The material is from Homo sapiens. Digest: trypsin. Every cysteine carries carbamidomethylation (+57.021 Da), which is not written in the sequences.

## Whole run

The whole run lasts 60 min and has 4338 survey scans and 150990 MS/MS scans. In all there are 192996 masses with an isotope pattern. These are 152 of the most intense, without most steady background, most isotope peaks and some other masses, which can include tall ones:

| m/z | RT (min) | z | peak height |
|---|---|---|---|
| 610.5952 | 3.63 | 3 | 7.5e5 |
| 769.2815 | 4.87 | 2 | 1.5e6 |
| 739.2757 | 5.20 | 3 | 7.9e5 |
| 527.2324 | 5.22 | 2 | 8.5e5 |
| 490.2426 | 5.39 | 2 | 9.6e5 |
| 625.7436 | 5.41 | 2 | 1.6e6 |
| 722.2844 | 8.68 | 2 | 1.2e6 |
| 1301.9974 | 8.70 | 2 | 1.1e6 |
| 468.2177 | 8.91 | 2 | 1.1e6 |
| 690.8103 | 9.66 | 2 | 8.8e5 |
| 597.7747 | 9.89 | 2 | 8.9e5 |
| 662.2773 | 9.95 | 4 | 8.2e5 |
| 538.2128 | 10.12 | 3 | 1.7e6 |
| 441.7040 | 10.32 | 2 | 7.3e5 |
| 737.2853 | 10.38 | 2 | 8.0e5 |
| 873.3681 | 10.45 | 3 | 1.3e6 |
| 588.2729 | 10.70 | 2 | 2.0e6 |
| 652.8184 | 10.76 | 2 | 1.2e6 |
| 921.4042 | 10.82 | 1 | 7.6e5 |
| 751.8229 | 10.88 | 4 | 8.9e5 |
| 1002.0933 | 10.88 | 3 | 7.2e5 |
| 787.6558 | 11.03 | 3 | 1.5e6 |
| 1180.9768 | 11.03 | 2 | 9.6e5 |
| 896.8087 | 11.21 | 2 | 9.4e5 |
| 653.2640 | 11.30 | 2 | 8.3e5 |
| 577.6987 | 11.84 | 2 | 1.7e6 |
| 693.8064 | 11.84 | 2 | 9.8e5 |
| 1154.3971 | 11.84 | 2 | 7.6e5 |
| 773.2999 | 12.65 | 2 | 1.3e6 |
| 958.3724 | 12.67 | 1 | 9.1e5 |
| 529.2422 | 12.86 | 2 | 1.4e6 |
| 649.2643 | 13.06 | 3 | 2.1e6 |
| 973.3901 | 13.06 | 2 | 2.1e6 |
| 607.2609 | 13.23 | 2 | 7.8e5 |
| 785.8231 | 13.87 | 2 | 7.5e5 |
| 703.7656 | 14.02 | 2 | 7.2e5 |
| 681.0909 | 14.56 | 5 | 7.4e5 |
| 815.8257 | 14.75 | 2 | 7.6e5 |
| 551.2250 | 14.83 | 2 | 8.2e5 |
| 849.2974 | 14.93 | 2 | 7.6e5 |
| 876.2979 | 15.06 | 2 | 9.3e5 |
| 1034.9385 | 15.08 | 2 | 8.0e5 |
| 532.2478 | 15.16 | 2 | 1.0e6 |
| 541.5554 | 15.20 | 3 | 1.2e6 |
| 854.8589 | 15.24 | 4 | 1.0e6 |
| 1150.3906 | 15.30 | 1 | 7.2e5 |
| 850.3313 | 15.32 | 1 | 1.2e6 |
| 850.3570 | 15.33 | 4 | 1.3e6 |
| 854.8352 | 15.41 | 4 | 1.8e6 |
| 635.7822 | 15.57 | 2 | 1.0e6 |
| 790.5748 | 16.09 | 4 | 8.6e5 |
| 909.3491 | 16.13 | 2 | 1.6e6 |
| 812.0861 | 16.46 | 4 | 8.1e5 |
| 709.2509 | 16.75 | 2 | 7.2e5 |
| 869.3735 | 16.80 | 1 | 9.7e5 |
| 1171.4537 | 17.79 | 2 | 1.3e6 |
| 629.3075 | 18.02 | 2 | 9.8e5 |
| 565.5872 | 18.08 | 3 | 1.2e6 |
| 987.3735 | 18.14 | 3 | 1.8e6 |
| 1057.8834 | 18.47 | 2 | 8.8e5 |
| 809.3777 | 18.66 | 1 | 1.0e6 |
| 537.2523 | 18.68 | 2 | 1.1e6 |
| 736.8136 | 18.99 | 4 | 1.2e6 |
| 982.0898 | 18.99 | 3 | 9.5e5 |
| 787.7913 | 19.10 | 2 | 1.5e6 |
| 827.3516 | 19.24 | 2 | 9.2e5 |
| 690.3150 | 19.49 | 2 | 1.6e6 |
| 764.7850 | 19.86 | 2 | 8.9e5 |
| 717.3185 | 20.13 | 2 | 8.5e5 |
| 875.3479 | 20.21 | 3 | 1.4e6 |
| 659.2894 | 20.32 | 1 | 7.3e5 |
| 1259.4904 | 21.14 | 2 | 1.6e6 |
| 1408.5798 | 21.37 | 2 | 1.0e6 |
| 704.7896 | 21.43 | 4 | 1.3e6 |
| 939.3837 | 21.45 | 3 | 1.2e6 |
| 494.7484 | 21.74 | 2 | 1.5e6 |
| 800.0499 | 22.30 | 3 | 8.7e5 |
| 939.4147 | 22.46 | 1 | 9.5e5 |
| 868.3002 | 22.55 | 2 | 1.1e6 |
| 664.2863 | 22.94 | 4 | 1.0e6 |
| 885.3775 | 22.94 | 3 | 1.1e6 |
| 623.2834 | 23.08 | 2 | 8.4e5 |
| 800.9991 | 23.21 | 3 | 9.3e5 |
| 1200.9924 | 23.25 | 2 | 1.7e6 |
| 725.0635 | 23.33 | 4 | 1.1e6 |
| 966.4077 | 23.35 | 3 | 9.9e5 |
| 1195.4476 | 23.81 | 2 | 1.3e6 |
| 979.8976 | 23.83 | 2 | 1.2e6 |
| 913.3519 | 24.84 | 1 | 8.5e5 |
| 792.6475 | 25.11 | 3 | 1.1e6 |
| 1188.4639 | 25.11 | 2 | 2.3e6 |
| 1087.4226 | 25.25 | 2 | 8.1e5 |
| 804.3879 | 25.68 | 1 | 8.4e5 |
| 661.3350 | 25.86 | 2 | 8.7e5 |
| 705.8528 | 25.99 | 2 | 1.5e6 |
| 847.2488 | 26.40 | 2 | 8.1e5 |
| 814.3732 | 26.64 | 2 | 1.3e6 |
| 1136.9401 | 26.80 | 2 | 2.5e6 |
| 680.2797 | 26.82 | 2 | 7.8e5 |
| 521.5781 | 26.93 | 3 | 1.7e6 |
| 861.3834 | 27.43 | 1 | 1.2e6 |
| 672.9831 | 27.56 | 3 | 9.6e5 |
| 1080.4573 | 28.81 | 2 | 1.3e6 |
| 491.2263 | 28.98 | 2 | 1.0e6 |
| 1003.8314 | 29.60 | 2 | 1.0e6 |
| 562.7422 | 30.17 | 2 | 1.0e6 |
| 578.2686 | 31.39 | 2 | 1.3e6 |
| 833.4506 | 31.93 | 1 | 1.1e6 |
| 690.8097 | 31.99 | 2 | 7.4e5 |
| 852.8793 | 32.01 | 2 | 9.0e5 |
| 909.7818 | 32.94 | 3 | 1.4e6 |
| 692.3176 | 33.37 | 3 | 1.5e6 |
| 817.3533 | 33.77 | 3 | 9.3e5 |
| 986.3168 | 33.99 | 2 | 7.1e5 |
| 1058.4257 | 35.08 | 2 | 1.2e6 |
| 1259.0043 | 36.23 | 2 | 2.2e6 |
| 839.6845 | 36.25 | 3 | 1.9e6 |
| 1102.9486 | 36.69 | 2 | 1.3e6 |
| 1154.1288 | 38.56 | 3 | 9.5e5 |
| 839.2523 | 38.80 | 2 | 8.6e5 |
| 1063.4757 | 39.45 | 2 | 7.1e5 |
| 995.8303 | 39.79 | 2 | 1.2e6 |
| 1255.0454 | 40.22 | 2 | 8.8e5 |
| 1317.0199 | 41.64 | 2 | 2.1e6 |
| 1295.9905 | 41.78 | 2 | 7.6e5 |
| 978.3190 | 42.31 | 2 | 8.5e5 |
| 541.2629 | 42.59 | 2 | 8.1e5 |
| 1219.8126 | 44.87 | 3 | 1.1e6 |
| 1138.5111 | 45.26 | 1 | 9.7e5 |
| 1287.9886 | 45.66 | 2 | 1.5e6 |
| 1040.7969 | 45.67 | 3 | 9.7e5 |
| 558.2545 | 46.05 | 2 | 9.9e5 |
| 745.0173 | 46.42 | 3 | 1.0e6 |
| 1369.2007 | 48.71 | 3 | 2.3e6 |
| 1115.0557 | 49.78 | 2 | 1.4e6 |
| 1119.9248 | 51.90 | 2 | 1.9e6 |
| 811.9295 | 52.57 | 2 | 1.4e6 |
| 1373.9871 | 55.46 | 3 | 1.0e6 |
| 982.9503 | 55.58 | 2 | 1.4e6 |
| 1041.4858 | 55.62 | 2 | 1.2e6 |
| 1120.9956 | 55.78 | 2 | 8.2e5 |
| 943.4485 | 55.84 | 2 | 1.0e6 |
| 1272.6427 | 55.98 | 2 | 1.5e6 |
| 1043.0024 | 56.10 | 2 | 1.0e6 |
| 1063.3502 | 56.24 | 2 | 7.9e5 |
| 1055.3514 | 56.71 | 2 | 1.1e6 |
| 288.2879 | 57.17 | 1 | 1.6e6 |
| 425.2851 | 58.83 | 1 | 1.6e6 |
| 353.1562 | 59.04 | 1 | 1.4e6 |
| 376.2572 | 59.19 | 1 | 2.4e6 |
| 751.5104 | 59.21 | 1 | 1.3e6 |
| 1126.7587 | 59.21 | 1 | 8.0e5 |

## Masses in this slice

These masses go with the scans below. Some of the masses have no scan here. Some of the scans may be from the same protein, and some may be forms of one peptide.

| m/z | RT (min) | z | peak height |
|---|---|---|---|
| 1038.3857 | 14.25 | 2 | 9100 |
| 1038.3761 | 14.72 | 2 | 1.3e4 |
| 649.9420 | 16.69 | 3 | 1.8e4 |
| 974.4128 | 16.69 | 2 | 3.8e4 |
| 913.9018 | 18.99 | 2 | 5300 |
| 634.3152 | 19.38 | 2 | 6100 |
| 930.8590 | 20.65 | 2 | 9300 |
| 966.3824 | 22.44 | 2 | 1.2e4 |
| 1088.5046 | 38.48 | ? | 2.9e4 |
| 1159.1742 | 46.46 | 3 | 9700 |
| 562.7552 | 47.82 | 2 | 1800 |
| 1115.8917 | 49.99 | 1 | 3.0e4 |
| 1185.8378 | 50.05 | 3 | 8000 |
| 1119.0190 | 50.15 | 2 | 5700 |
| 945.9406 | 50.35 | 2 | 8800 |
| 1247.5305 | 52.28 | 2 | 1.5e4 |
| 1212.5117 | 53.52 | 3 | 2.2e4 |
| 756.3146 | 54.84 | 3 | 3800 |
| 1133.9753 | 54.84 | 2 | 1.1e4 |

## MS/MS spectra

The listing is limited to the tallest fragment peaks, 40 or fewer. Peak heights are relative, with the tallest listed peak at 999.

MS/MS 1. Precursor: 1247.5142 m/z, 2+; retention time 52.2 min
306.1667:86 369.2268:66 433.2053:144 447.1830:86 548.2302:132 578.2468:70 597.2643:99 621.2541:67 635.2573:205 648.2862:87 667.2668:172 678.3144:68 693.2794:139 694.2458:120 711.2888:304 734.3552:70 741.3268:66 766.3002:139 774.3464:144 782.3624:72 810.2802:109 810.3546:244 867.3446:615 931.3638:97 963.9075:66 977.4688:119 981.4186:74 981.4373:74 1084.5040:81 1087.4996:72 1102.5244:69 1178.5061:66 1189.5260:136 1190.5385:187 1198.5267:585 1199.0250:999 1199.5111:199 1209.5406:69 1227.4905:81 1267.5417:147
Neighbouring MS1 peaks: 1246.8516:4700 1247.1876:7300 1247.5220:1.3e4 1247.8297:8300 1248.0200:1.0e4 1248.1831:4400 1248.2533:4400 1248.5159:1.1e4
Likeliest peptide: [Gln->pyro-Glu]-QTS[Phospho]KGEDVGYVASEITMSDEER
Posterior probability: 65%
Alternative assignments: [Gln->pyro-Glu]-QT[Phospho]SKGEDVGYVASEITMSDEER 20%
Localization is not certain.
Source protein: SAM and SH3 domain-containing protein 1 (SASH1, O94885)
Peak identities (first sequence): 433.2053 = y3+, 548.2302 = y4+, 635.2573 = y5+, 693.2794 = b13++, 694.2458 = b6+, 711.2888 = b7-H3PO4+, 766.3002 = y6+, 810.3546 = b8-H3PO4+, 867.3446 = y7+, 1178.5061 = y10-H2O+, 1198.5267 = precursor-H3PO4++, 1199.0250 = precursor-H3PO4++ iso1, 1227.4905 = b11+, 1267.5417 = y11+

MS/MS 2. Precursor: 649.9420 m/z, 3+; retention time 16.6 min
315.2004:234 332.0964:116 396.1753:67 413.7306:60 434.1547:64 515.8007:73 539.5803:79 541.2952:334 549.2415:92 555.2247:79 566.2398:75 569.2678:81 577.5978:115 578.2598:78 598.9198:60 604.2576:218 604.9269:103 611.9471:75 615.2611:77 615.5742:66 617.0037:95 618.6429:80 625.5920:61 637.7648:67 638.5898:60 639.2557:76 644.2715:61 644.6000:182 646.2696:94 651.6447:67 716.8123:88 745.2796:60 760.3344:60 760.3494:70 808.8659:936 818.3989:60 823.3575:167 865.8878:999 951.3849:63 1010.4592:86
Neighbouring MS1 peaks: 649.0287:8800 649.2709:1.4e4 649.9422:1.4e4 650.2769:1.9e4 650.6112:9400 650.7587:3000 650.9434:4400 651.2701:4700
Likeliest peptide: GCNPSGHTQSVTT[Phospho]PEPAK
Posterior probability: 65%
Alternative assignments: GCNPSGHTQSVT[Phospho]TPEPAK 25%
Localization is not certain.
Source protein: Breast carcinoma-amplified sequence 1 (BCAS1, O75363)
Peak identities (first sequence): 315.2004 = y3+, 332.0964 = b3+, 539.5803 = y15+++, 541.2952 = y5+, 569.2678 = y10++, 577.5978 = y16+++, 644.2715 = precursor-NH3+++, 760.3494 = y14++, 808.8659 = y15++, 823.3575 = y7+, 865.8878 = y16++

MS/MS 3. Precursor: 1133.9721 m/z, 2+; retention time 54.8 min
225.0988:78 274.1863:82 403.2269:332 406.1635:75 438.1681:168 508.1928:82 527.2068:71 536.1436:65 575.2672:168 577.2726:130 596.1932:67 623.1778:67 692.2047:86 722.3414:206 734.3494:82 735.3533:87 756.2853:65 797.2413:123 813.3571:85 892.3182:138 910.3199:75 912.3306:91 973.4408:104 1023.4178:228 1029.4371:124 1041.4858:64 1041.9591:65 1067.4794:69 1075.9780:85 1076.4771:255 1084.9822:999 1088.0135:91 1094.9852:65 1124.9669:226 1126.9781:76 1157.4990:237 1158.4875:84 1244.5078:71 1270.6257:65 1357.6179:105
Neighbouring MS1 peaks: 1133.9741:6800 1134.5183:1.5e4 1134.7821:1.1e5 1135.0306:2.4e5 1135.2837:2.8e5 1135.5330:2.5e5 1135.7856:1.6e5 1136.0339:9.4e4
Likeliest peptide: SHS[Phospho]GSSSSLLSAGCFFGDEVR
Posterior probability: 50%
Alternative assignments: SHSGS[Phospho]SSSLLSAGCFFGDEVR 40%
Localization is not certain.
Source protein: Tectonin beta-propeller repeat-containing protein 1 (TECPR1, Q7Z6L1)
Peak identities (first sequence): 225.0988 = b2+, 274.1863 = y2+, 403.2269 = y3+, 438.1681 = b5-H3PO4+, 536.1436 = b5+, 575.2672 = y5+, 623.1778 = b6+, 692.2047 = b7-H2O+, 722.3414 = y6+, 797.2413 = b8+, 892.3182 = b9-H2O+, 910.3199 = b9+, 1023.4178 = b10+, 1029.4371 = y8+, 1084.9822 = precursor-H3PO4++, 1124.9669 = precursor-H2O++, 1157.4990 = y10+, 1244.5078 = y11+, 1357.6179 = y12+

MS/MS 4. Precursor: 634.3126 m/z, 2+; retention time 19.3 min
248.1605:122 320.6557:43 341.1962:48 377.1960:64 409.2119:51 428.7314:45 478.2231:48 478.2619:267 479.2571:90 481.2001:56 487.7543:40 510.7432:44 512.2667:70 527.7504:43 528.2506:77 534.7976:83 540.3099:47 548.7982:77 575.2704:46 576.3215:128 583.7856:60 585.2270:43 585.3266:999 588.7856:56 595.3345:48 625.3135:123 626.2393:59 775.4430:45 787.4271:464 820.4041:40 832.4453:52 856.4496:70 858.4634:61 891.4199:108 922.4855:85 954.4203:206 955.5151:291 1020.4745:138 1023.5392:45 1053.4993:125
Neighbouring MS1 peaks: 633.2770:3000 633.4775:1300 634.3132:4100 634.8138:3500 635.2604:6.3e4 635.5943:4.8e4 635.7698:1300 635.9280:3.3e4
Likeliest peptide: TLVS[Phospho]PNKAETK
Posterior probability: 99%
Source protein: Breast carcinoma-amplified sequence 1 (BCAS1, O75363)
Peak identities: 248.1605 = y2+, 377.1960 = y3+, 428.7314 = y8-H3PO4++, 478.2619 = y9-H3PO4++, 481.2001 = b4+, 510.7432 = b9++, 534.7976 = y10-H3PO4++, 575.2704 = y10-NH3++, 583.7856 = y10++, 585.3266 = precursor-H3PO4++, 625.3135 = precursor-H2O++, 787.4271 = y7+, 820.4041 = b7+, 856.4496 = y8-H3PO4+, 891.4199 = b8+, 922.4855 = b9-H3PO4+, 954.4203 = y8+, 955.5151 = y9-H3PO4+, 1020.4745 = b9+, 1023.5392 = b10-H3PO4+, 1053.4993 = y9+

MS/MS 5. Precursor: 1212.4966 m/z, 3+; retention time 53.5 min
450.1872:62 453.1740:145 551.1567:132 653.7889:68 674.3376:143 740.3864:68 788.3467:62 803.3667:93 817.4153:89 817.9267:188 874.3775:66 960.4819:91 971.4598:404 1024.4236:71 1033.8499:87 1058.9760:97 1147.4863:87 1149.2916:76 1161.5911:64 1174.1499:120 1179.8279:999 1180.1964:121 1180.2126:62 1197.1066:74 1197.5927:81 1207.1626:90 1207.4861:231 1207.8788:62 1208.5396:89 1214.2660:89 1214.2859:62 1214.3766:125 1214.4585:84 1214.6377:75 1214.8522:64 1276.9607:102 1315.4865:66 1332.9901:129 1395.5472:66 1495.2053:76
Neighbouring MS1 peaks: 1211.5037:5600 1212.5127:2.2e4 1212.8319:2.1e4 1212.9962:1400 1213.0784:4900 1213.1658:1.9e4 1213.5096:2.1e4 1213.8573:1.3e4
Likeliest peptide: none found

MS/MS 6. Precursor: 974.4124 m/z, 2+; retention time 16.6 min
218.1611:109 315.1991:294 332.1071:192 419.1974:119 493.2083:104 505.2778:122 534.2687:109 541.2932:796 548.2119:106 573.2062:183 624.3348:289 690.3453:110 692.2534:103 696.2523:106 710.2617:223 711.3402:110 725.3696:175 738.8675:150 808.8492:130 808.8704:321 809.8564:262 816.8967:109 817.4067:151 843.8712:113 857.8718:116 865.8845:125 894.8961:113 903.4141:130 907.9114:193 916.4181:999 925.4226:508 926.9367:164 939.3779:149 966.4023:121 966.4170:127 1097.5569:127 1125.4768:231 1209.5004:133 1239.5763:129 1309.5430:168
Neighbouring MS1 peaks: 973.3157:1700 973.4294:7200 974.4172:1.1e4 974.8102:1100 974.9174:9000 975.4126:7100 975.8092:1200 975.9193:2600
Likeliest peptide: GCNPSGHTQSVTT[Phospho]PEPAK
Posterior probability: 95%
Source protein: Breast carcinoma-amplified sequence 1 (BCAS1, O75363)
Peak identities: 315.1991 = y3+, 332.1071 = b3+, 541.2932 = y5+, 573.2062 = b6+, 624.3348 = y6-H3PO4+, 692.2534 = b7-H2O+, 710.2617 = b7+, 725.3696 = y7-H3PO4+, 808.8704 = y15++, 816.8967 = y16-H3PO4++, 865.8845 = y16++, 925.4226 = precursor-H3PO4++, 939.3779 = b9+, 1125.4768 = b11+, 1209.5004 = b12-NH3+, 1309.5430 = b13-H3PO4+

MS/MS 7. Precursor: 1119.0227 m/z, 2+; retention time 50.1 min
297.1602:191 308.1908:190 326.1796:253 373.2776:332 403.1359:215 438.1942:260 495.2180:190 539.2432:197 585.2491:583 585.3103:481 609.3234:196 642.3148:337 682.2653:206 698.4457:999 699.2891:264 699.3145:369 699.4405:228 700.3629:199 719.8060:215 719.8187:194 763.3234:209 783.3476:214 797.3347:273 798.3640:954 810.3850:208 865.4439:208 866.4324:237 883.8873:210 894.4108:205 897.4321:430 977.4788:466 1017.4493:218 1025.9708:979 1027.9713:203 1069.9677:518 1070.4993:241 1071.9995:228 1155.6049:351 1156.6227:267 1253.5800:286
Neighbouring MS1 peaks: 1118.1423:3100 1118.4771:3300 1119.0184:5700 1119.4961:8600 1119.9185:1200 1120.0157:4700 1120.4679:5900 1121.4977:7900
Likeliest peptide: SVPTGAEENVVCES[Phospho]PVEIIK
Posterior probability: 80%
Source protein: Breast carcinoma-amplified sequence 1 (BCAS1, O75363), if the peptide is right
Peak identities: 373.2776 = y3+, 585.2491 = int. PTGAEE, 642.3148 = b7+, 698.4457 = y6+, 798.3640 = y13++, 865.4439 = y7+, 1017.4493 = y18-NH3++, 1025.9708 = y18++, 1155.6049 = y10-H3PO4+, 1253.5800 = y10+

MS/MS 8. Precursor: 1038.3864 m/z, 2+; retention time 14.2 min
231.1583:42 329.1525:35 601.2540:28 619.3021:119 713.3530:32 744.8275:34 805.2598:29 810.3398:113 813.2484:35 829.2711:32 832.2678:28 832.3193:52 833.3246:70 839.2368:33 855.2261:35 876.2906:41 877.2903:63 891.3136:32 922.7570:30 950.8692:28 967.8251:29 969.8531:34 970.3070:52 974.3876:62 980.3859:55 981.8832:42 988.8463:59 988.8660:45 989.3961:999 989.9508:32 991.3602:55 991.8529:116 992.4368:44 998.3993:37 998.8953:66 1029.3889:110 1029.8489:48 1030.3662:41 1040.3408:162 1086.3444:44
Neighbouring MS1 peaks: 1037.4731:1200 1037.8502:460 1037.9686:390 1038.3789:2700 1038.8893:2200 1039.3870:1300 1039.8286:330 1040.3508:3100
Likeliest peptide: RGDSES[Phospho]EEDEQDSEEVR
Posterior probability: 30%
Alternative assignments: RGDS[Phospho]ESEEDEQDSEEVR 30%
Localization is not certain.
Source protein: Splicing factor C9orf78 (C9orf78, Q9NZ63), if the peptide is right
Peak identities (first sequence): 329.1525 = b3+, 619.3021 = y5+, 970.3070 = b8+, 974.3876 = y8-NH3+, 989.3961 = precursor-H3PO4++, 1029.3889 = precursor-H2O++

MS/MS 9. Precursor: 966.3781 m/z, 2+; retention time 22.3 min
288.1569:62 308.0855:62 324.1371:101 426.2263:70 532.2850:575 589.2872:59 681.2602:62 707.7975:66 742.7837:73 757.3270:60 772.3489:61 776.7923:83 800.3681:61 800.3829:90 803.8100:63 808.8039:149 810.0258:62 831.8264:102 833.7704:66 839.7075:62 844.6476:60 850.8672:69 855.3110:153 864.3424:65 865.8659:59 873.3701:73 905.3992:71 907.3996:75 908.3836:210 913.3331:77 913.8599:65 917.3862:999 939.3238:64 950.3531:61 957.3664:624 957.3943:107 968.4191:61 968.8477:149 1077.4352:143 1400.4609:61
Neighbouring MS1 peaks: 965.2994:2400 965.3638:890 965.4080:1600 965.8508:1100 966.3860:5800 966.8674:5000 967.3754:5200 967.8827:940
Likeliest peptide: ESVKS[Phospho]EDGDDEEPPYR
Posterior probability: 90%
Source protein: SAM and SH3 domain-containing protein 1 (SASH1, O94885)
Peak identities: 288.1569 = a3+, 426.2263 = b4-H2O+, 532.2850 = y4+, 757.3270 = b7-H3PO4+, 772.3489 = y6-H2O+, 808.8039 = y13++, 855.3110 = b7+, 905.3992 = y7+, 917.3862 = precursor-H3PO4++, 957.3664 = precursor-H2O++, 1077.4352 = y9+, 1400.4609 = b12+

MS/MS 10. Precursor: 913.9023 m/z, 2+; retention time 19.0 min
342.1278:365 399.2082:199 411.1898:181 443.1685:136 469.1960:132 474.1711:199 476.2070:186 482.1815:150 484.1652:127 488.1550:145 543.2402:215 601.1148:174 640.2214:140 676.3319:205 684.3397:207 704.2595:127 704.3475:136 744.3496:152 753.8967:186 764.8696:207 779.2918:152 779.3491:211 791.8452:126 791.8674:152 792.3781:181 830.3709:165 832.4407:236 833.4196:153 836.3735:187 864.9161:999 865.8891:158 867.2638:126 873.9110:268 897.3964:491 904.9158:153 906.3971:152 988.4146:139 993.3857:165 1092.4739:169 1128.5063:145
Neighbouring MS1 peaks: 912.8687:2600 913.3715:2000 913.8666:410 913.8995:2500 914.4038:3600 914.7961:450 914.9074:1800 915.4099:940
Likeliest peptide: PEDTGAEKS[Phospho]PTTSADLK
Posterior probability: 65%
Source protein: Breast carcinoma-amplified sequence 1 (BCAS1, O75363), if the peptide is right
Peak identities: 342.1278 = b3+, 443.1685 = b4+, 482.1815 = b5-H2O+, 791.8452 = y15-H2O++, 791.8674 = b16-H3PO4++, 832.4407 = y8+, 864.9161 = precursor-H3PO4++, 897.3964 = b9-H3PO4+, 904.9158 = precursor-H2O++

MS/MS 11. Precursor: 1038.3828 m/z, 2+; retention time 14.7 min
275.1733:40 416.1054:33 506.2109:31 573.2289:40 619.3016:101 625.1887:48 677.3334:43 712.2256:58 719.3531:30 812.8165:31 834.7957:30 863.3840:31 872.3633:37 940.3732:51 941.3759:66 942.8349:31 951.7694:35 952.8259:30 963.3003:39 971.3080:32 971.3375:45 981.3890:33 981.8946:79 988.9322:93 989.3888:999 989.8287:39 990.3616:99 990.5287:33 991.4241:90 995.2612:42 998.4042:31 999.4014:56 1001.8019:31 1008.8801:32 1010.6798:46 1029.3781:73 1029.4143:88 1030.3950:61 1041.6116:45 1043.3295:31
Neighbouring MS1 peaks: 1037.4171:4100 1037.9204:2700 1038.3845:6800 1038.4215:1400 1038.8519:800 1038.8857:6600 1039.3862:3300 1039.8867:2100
Likeliest peptide: RGDS[Phospho]ESEEDEQDSEEVR
Posterior probability: 55%
Alternative assignments: RGDSES[Phospho]EEDEQDSEEVR 35%
Localization is not certain.
Source protein: Splicing factor C9orf78 (C9orf78, Q9NZ63)
Peak identities (first sequence): 619.3016 = y5+, 625.1887 = b5+, 712.2256 = b6+, 942.8349 = b16-NH3++, 989.3888 = precursor-H3PO4++, 991.4241 = y8+, 1029.3781 = precursor-H2O++

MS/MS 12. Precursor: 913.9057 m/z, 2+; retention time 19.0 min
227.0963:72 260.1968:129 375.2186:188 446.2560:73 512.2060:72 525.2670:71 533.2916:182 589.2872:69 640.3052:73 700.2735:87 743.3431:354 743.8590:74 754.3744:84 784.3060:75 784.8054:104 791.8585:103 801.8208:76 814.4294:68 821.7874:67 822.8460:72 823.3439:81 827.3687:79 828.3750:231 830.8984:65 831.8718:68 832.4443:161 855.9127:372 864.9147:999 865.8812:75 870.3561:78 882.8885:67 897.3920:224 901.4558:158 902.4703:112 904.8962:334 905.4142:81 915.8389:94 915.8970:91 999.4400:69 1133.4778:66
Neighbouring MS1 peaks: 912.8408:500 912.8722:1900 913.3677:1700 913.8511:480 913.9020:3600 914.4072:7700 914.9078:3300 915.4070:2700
Likeliest peptide: PEDTGAEKS[Phospho]PTTSADLK
Posterior probability: 98%
Source protein: Breast carcinoma-amplified sequence 1 (BCAS1, O75363)
Peak identities: 260.1968 = y2+, 375.2186 = y3+, 446.2560 = y4+, 533.2916 = y5+, 700.2735 = b7+, 743.3431 = y14++, 784.3060 = b15++, 784.8054 = b15++ iso1, 791.8585 = b16-H3PO4++, 814.4294 = y8-H2O+, 828.3750 = b8+, 832.4443 = y8+, 864.9147 = precursor-H3PO4++, 897.3920 = b9-H3PO4+, 901.4558 = y9-H3PO4+, 904.8962 = precursor-H2O++, 999.4400 = y9+

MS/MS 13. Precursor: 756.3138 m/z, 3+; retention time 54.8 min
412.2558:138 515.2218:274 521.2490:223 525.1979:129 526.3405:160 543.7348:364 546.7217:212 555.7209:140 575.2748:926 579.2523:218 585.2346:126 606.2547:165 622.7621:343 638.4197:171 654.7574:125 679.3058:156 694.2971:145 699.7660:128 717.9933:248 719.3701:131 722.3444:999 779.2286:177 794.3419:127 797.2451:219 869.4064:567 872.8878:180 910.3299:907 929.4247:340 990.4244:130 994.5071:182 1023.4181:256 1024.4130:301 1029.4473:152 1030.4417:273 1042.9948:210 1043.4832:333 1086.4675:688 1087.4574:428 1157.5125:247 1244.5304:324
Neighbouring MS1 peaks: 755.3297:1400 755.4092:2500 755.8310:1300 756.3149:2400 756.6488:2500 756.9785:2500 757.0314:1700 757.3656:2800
Likeliest peptide: SHSGS[Phospho]SSSLLSAGCFFGDEVR
Posterior probability: 30%
Alternative assignments: SHS[Phospho]GSSSSLLSAGCFFGDEVR 25%; SHSGSS[Phospho]SSLLSAGCFFGDEVR 25%; S[Phospho]HSGSSSSLLSAGCFFGDEVR 10%
Localization is not certain.
Source protein: Tectonin beta-propeller repeat-containing protein 1 (TECPR1, Q7Z6L1)
Peak identities (first sequence): 515.2218 = y8++, 525.1979 = b6-H3PO4+, 543.7348 = y9++, 546.7217 = b11-H2O++, 555.7209 = b11++, 575.2748 = y5+, 579.2523 = y10++, 622.7621 = y11++, 679.3058 = y12++, 699.7660 = b14++, 722.3444 = y6+, 779.2286 = b8-H2O+, 797.2451 = b8+, 869.4064 = y7+, 910.3299 = b9+, 929.4247 = y18-H3PO4++, 1023.4181 = b10+, 1024.4130 = b10+ iso1, 1029.4473 = y8+, 1086.4675 = y9+, 1157.5125 = y10+, 1244.5304 = y11+

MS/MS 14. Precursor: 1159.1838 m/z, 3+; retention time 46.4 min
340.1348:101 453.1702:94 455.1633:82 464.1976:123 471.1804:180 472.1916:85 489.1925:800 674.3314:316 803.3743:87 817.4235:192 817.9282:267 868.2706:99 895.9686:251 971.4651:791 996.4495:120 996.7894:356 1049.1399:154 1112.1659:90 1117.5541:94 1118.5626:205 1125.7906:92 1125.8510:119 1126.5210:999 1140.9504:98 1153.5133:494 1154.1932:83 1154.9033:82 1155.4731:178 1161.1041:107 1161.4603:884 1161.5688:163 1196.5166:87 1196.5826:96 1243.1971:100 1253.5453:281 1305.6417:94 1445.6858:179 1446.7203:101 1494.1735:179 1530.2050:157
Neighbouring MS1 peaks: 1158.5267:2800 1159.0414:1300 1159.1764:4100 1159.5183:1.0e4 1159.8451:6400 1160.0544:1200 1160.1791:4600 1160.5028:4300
Likeliest peptide: GSGESAPS[Phospho]DTDASSEVERPGPGQILPAEPLDDSK
Posterior probability: 35%
Alternative assignments: GSGESAPSDTDAS[Phospho]SEVERPGPGQILPAEPLDDSK 20%; GSGESAPSDT[Phospho]DASSEVERPGPGQILPAEPLDDSK 20%; GSGESAPSDTDASS[Phospho]EVERPGPGQILPAEPLDDSK 10%
Localization is not certain.
Source protein: Tectonin beta-propeller repeat-containing protein 1 (TECPR1, Q7Z6L1)
Peak identities (first sequence): 464.1976 = y4+, 471.1804 = b6-H2O+, 489.1925 = b6+, 674.3314 = y6+, 803.3743 = y7+, 817.4235 = y16++, 817.9282 = y16++ iso1, 868.2706 = b9+, 971.4651 = y9+, 1117.5541 = y21++, 1126.5210 = precursor-H3PO4+++, 1153.5133 = precursor-NH3+++, 1494.1735 = y28++

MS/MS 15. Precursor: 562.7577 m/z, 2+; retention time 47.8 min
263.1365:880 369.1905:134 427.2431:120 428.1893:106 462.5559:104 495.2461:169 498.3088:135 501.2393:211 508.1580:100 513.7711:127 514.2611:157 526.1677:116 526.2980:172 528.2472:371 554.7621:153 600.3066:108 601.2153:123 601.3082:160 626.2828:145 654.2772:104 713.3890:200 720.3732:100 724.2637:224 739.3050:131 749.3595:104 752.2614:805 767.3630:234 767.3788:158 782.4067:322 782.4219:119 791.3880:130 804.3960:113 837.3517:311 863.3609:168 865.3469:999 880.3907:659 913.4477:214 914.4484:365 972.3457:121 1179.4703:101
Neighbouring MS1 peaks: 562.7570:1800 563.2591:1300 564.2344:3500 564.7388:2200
Likeliest peptide: IMS[Phospho]IVDPNR
Posterior probability: 99%
Source protein: Alpha-actinin-1 (ACTN1, P12814)
Peak identities: 369.1905 = y3-NH3+, 501.2393 = y4+, 513.7711 = precursor-H3PO4++, 526.2980 = b5-H3PO4+, 600.3066 = y5+, 713.3890 = y6+, 739.3050 = b6+, 782.4067 = y7-H3PO4+, 863.3609 = y7-NH3+, 880.3907 = y7+, 913.4477 = y8-H3PO4+

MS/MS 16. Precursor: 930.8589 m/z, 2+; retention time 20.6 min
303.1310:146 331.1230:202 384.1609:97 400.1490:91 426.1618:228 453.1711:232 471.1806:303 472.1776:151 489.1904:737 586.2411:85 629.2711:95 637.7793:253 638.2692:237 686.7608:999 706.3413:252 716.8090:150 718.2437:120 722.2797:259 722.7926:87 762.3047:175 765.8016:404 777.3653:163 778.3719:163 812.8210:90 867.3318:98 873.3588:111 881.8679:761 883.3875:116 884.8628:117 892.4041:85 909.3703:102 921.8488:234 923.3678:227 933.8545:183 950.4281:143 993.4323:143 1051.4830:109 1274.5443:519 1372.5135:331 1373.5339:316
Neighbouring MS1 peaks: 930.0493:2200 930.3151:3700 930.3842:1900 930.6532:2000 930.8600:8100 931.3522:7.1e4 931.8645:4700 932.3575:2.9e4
Likeliest peptide: GSGESAPS[Phospho]DTDASSEVER
Posterior probability: 85%
Source protein: Tectonin beta-propeller repeat-containing protein 1 (TECPR1, Q7Z6L1)
Peak identities: 331.1230 = b4+, 400.1490 = b5-H2O+, 471.1806 = b6-H2O+, 489.1904 = b6+, 586.2411 = b7+, 637.7793 = y12-H3PO4++, 686.7608 = y12++, 706.3413 = y6+, 716.8090 = y14-H3PO4++, 722.2797 = y13++, 765.8016 = y14++, 777.3653 = y7+, 778.3719 = y7+ iso1, 881.8679 = precursor-H3PO4++, 892.4041 = y8+, 921.8488 = precursor-H2O++, 993.4323 = y9+, 1274.5443 = y12-H3PO4+, 1372.5135 = y12+

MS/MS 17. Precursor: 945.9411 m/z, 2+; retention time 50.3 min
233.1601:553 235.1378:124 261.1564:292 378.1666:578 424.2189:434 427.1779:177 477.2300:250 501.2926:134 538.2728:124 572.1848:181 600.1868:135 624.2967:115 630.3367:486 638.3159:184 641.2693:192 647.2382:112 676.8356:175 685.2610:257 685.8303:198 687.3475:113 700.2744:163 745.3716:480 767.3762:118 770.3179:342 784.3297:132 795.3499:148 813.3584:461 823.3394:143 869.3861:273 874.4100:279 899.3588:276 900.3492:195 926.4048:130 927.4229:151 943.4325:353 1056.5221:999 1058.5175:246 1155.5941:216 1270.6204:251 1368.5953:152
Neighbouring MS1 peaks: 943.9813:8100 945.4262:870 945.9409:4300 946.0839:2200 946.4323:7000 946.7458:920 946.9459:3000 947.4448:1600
Likeliest peptide: FIYVDVLS[Phospho]EDEEKPK
Posterior probability: 99%
Source protein: SAM and SH3 domain-containing protein 1 (SASH1, O94885)
Peak identities: 233.1601 = a2+, 261.1564 = b2+, 378.1666 = int. YVD, 424.2189 = b3+, 477.2300 = int. YVDV, 501.2926 = y4+, 630.3367 = y5+, 638.3159 = b5+, 745.3716 = y6+, 874.4100 = y7+, 943.4325 = y8-H3PO4+, 1056.5221 = y9-H3PO4+, 1155.5941 = y10-H3PO4+, 1270.6204 = y11-H3PO4+, 1368.5953 = y11+

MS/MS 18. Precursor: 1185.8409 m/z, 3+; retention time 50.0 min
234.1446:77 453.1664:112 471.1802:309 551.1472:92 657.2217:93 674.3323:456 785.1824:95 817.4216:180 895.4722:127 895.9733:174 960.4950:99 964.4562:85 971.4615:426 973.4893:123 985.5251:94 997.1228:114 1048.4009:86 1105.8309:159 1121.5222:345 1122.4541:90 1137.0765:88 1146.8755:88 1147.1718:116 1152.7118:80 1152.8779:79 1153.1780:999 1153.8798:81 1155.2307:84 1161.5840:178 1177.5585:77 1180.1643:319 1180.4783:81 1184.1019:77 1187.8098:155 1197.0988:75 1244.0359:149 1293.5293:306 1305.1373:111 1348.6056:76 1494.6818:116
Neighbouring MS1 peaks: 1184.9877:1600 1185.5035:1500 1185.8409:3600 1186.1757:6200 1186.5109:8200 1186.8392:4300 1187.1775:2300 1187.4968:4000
Likeliest peptide: GS[Phospho]GESAPSDTDASS[Phospho]EVERPGPGQILPAEPLDDSK
Posterior probability: 10%
Alternative assignments: GS[Phospho]GESAPSDTDAS[Phospho]SEVERPGPGQILPAEPLDDSK 10%; GSGES[Phospho]APSDTDASS[Phospho]EVERPGPGQILPAEPLDDSK 10%; GSGES[Phospho]APSDTDAS[Phospho]SEVERPGPGQILPAEPLDDSK 10%
Localization is not certain.
Source protein: Tectonin beta-propeller repeat-containing protein 1 (TECPR1, Q7Z6L1), if the peptide is right
Peak identities (first sequence): 234.1446 = y2+, 471.1802 = b6-H3PO4+, 551.1472 = b6-H2O+, 674.3323 = y6+, 817.4216 = y16++, 895.4722 = y17++, 895.9733 = y17++ iso1, 971.4615 = y9+, 1153.1780 = precursor-H3PO4+++, 1180.1643 = precursor-NH3+++, 1244.0359 = b25-H3PO4++

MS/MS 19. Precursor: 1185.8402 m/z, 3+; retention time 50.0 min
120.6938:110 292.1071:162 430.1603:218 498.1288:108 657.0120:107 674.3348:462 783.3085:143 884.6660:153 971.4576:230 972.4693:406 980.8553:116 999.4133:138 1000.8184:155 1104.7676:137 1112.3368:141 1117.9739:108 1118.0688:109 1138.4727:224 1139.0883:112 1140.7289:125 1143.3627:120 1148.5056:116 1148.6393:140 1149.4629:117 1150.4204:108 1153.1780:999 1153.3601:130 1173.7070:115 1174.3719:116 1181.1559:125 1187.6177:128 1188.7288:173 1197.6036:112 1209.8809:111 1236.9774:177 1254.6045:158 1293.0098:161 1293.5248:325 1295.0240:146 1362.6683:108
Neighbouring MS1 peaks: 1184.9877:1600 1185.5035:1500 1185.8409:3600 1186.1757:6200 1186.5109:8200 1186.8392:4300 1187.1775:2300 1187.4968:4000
Likeliest peptide: GSGES[Phospho]APSDTDAS[Phospho]SEVERPGPGQILPAEPLDDSK
Posterior probability: 10%
Alternative assignments: GSGES[Phospho]APSDTDASS[Phospho]EVERPGPGQILPAEPLDDSK 10%; GS[Phospho]GESAPSDTDAS[Phospho]SEVERPGPGQILPAEPLDDSK 10%; GS[Phospho]GESAPSDTDASS[Phospho]EVERPGPGQILPAEPLDDSK 10%
Localization is not certain.
Source protein: Tectonin beta-propeller repeat-containing protein 1 (TECPR1, Q7Z6L1), if the peptide is right
Peak identities (first sequence): 498.1288 = b5+, 674.3348 = y6+, 971.4576 = y9+, 1153.1780 = precursor-H3PO4+++, 1187.6177 = y23-H3PO4++, 1293.0098 = b25++

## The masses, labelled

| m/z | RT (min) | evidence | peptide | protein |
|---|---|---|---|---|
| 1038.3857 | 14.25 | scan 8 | RGDSES[Phospho]EEDEQDSEEVR (only a guess) | C9orf78, if the peptide is right |
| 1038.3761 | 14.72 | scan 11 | RGDS[Phospho]ESEEDEQDSEEVR (site uncertain) | C9orf78 |
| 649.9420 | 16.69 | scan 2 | GCNPSGHTQSVTT[Phospho]PEPAK (site uncertain) | BCAS1 |
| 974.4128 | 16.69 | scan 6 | GCNPSGHTQSVTT[Phospho]PEPAK | BCAS1 |
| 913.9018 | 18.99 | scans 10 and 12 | PEDTGAEKS[Phospho]PTTSADLK | BCAS1 |
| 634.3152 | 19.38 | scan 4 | TLVS[Phospho]PNKAETK | BCAS1 |
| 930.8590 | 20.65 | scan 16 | GSGESAPS[Phospho]DTDASSEVER | TECPR1 |
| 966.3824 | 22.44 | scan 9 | ESVKS[Phospho]EDGDDEEPPYR | SASH1 |
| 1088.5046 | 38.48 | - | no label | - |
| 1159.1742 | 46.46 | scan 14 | GSGESAPS[Phospho]DTDASSEVERPGPGQILPAEPLDDSK (site uncertain) | TECPR1 |
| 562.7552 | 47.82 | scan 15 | IMS[Phospho]IVDPNR | ACTN1 |
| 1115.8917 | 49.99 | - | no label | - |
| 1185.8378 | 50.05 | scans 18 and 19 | GS[Phospho]GESAPSDTDASS[Phospho]EVERPGPGQILPAEPLDDSK (only a guess) | TECPR1, if the peptide is right |
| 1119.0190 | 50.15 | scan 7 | SVPTGAEENVVCES[Phospho]PVEIIK (uncertain) | BCAS1, if the peptide is right |
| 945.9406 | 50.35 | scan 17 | FIYVDVLS[Phospho]EDEEKPK | SASH1 |
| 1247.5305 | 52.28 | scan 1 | [Gln->pyro-Glu]-QTS[Phospho]KGEDVGYVASEITMSDEER (site uncertain) | SASH1 |
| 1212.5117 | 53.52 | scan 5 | no label | - |
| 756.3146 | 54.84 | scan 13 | SHSGS[Phospho]SSSLLSAGCFFGDEVR (site uncertain) | TECPR1 |
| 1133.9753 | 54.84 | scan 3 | SHS[Phospho]GSSSSLLSAGCFFGDEVR (site uncertain) | TECPR1 |

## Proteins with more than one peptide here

- Scans 1, 9 and 17: 3 peptides of SAM and SH3 domain-containing protein 1 (SASH1, O94885). These scans cover residues 168-189, 537-552 and 607-621 of its 1247 residues.
- Scans 2, 4, 6 and 12: 3 peptides of Breast carcinoma-amplified sequence 1 (BCAS1, O75363). These scans cover residues 293-303, 306-322 and 342-359 of its 584 residues. Scans 7 and 10 may belong here too.
- Scans 3, 13, 14 and 16: 3 peptides of Tectonin beta-propeller repeat-containing protein 1 (TECPR1, Q7Z6L1). These scans cover residues 384-438 of its 1165 residues. Scans 18 and 19 may belong here too.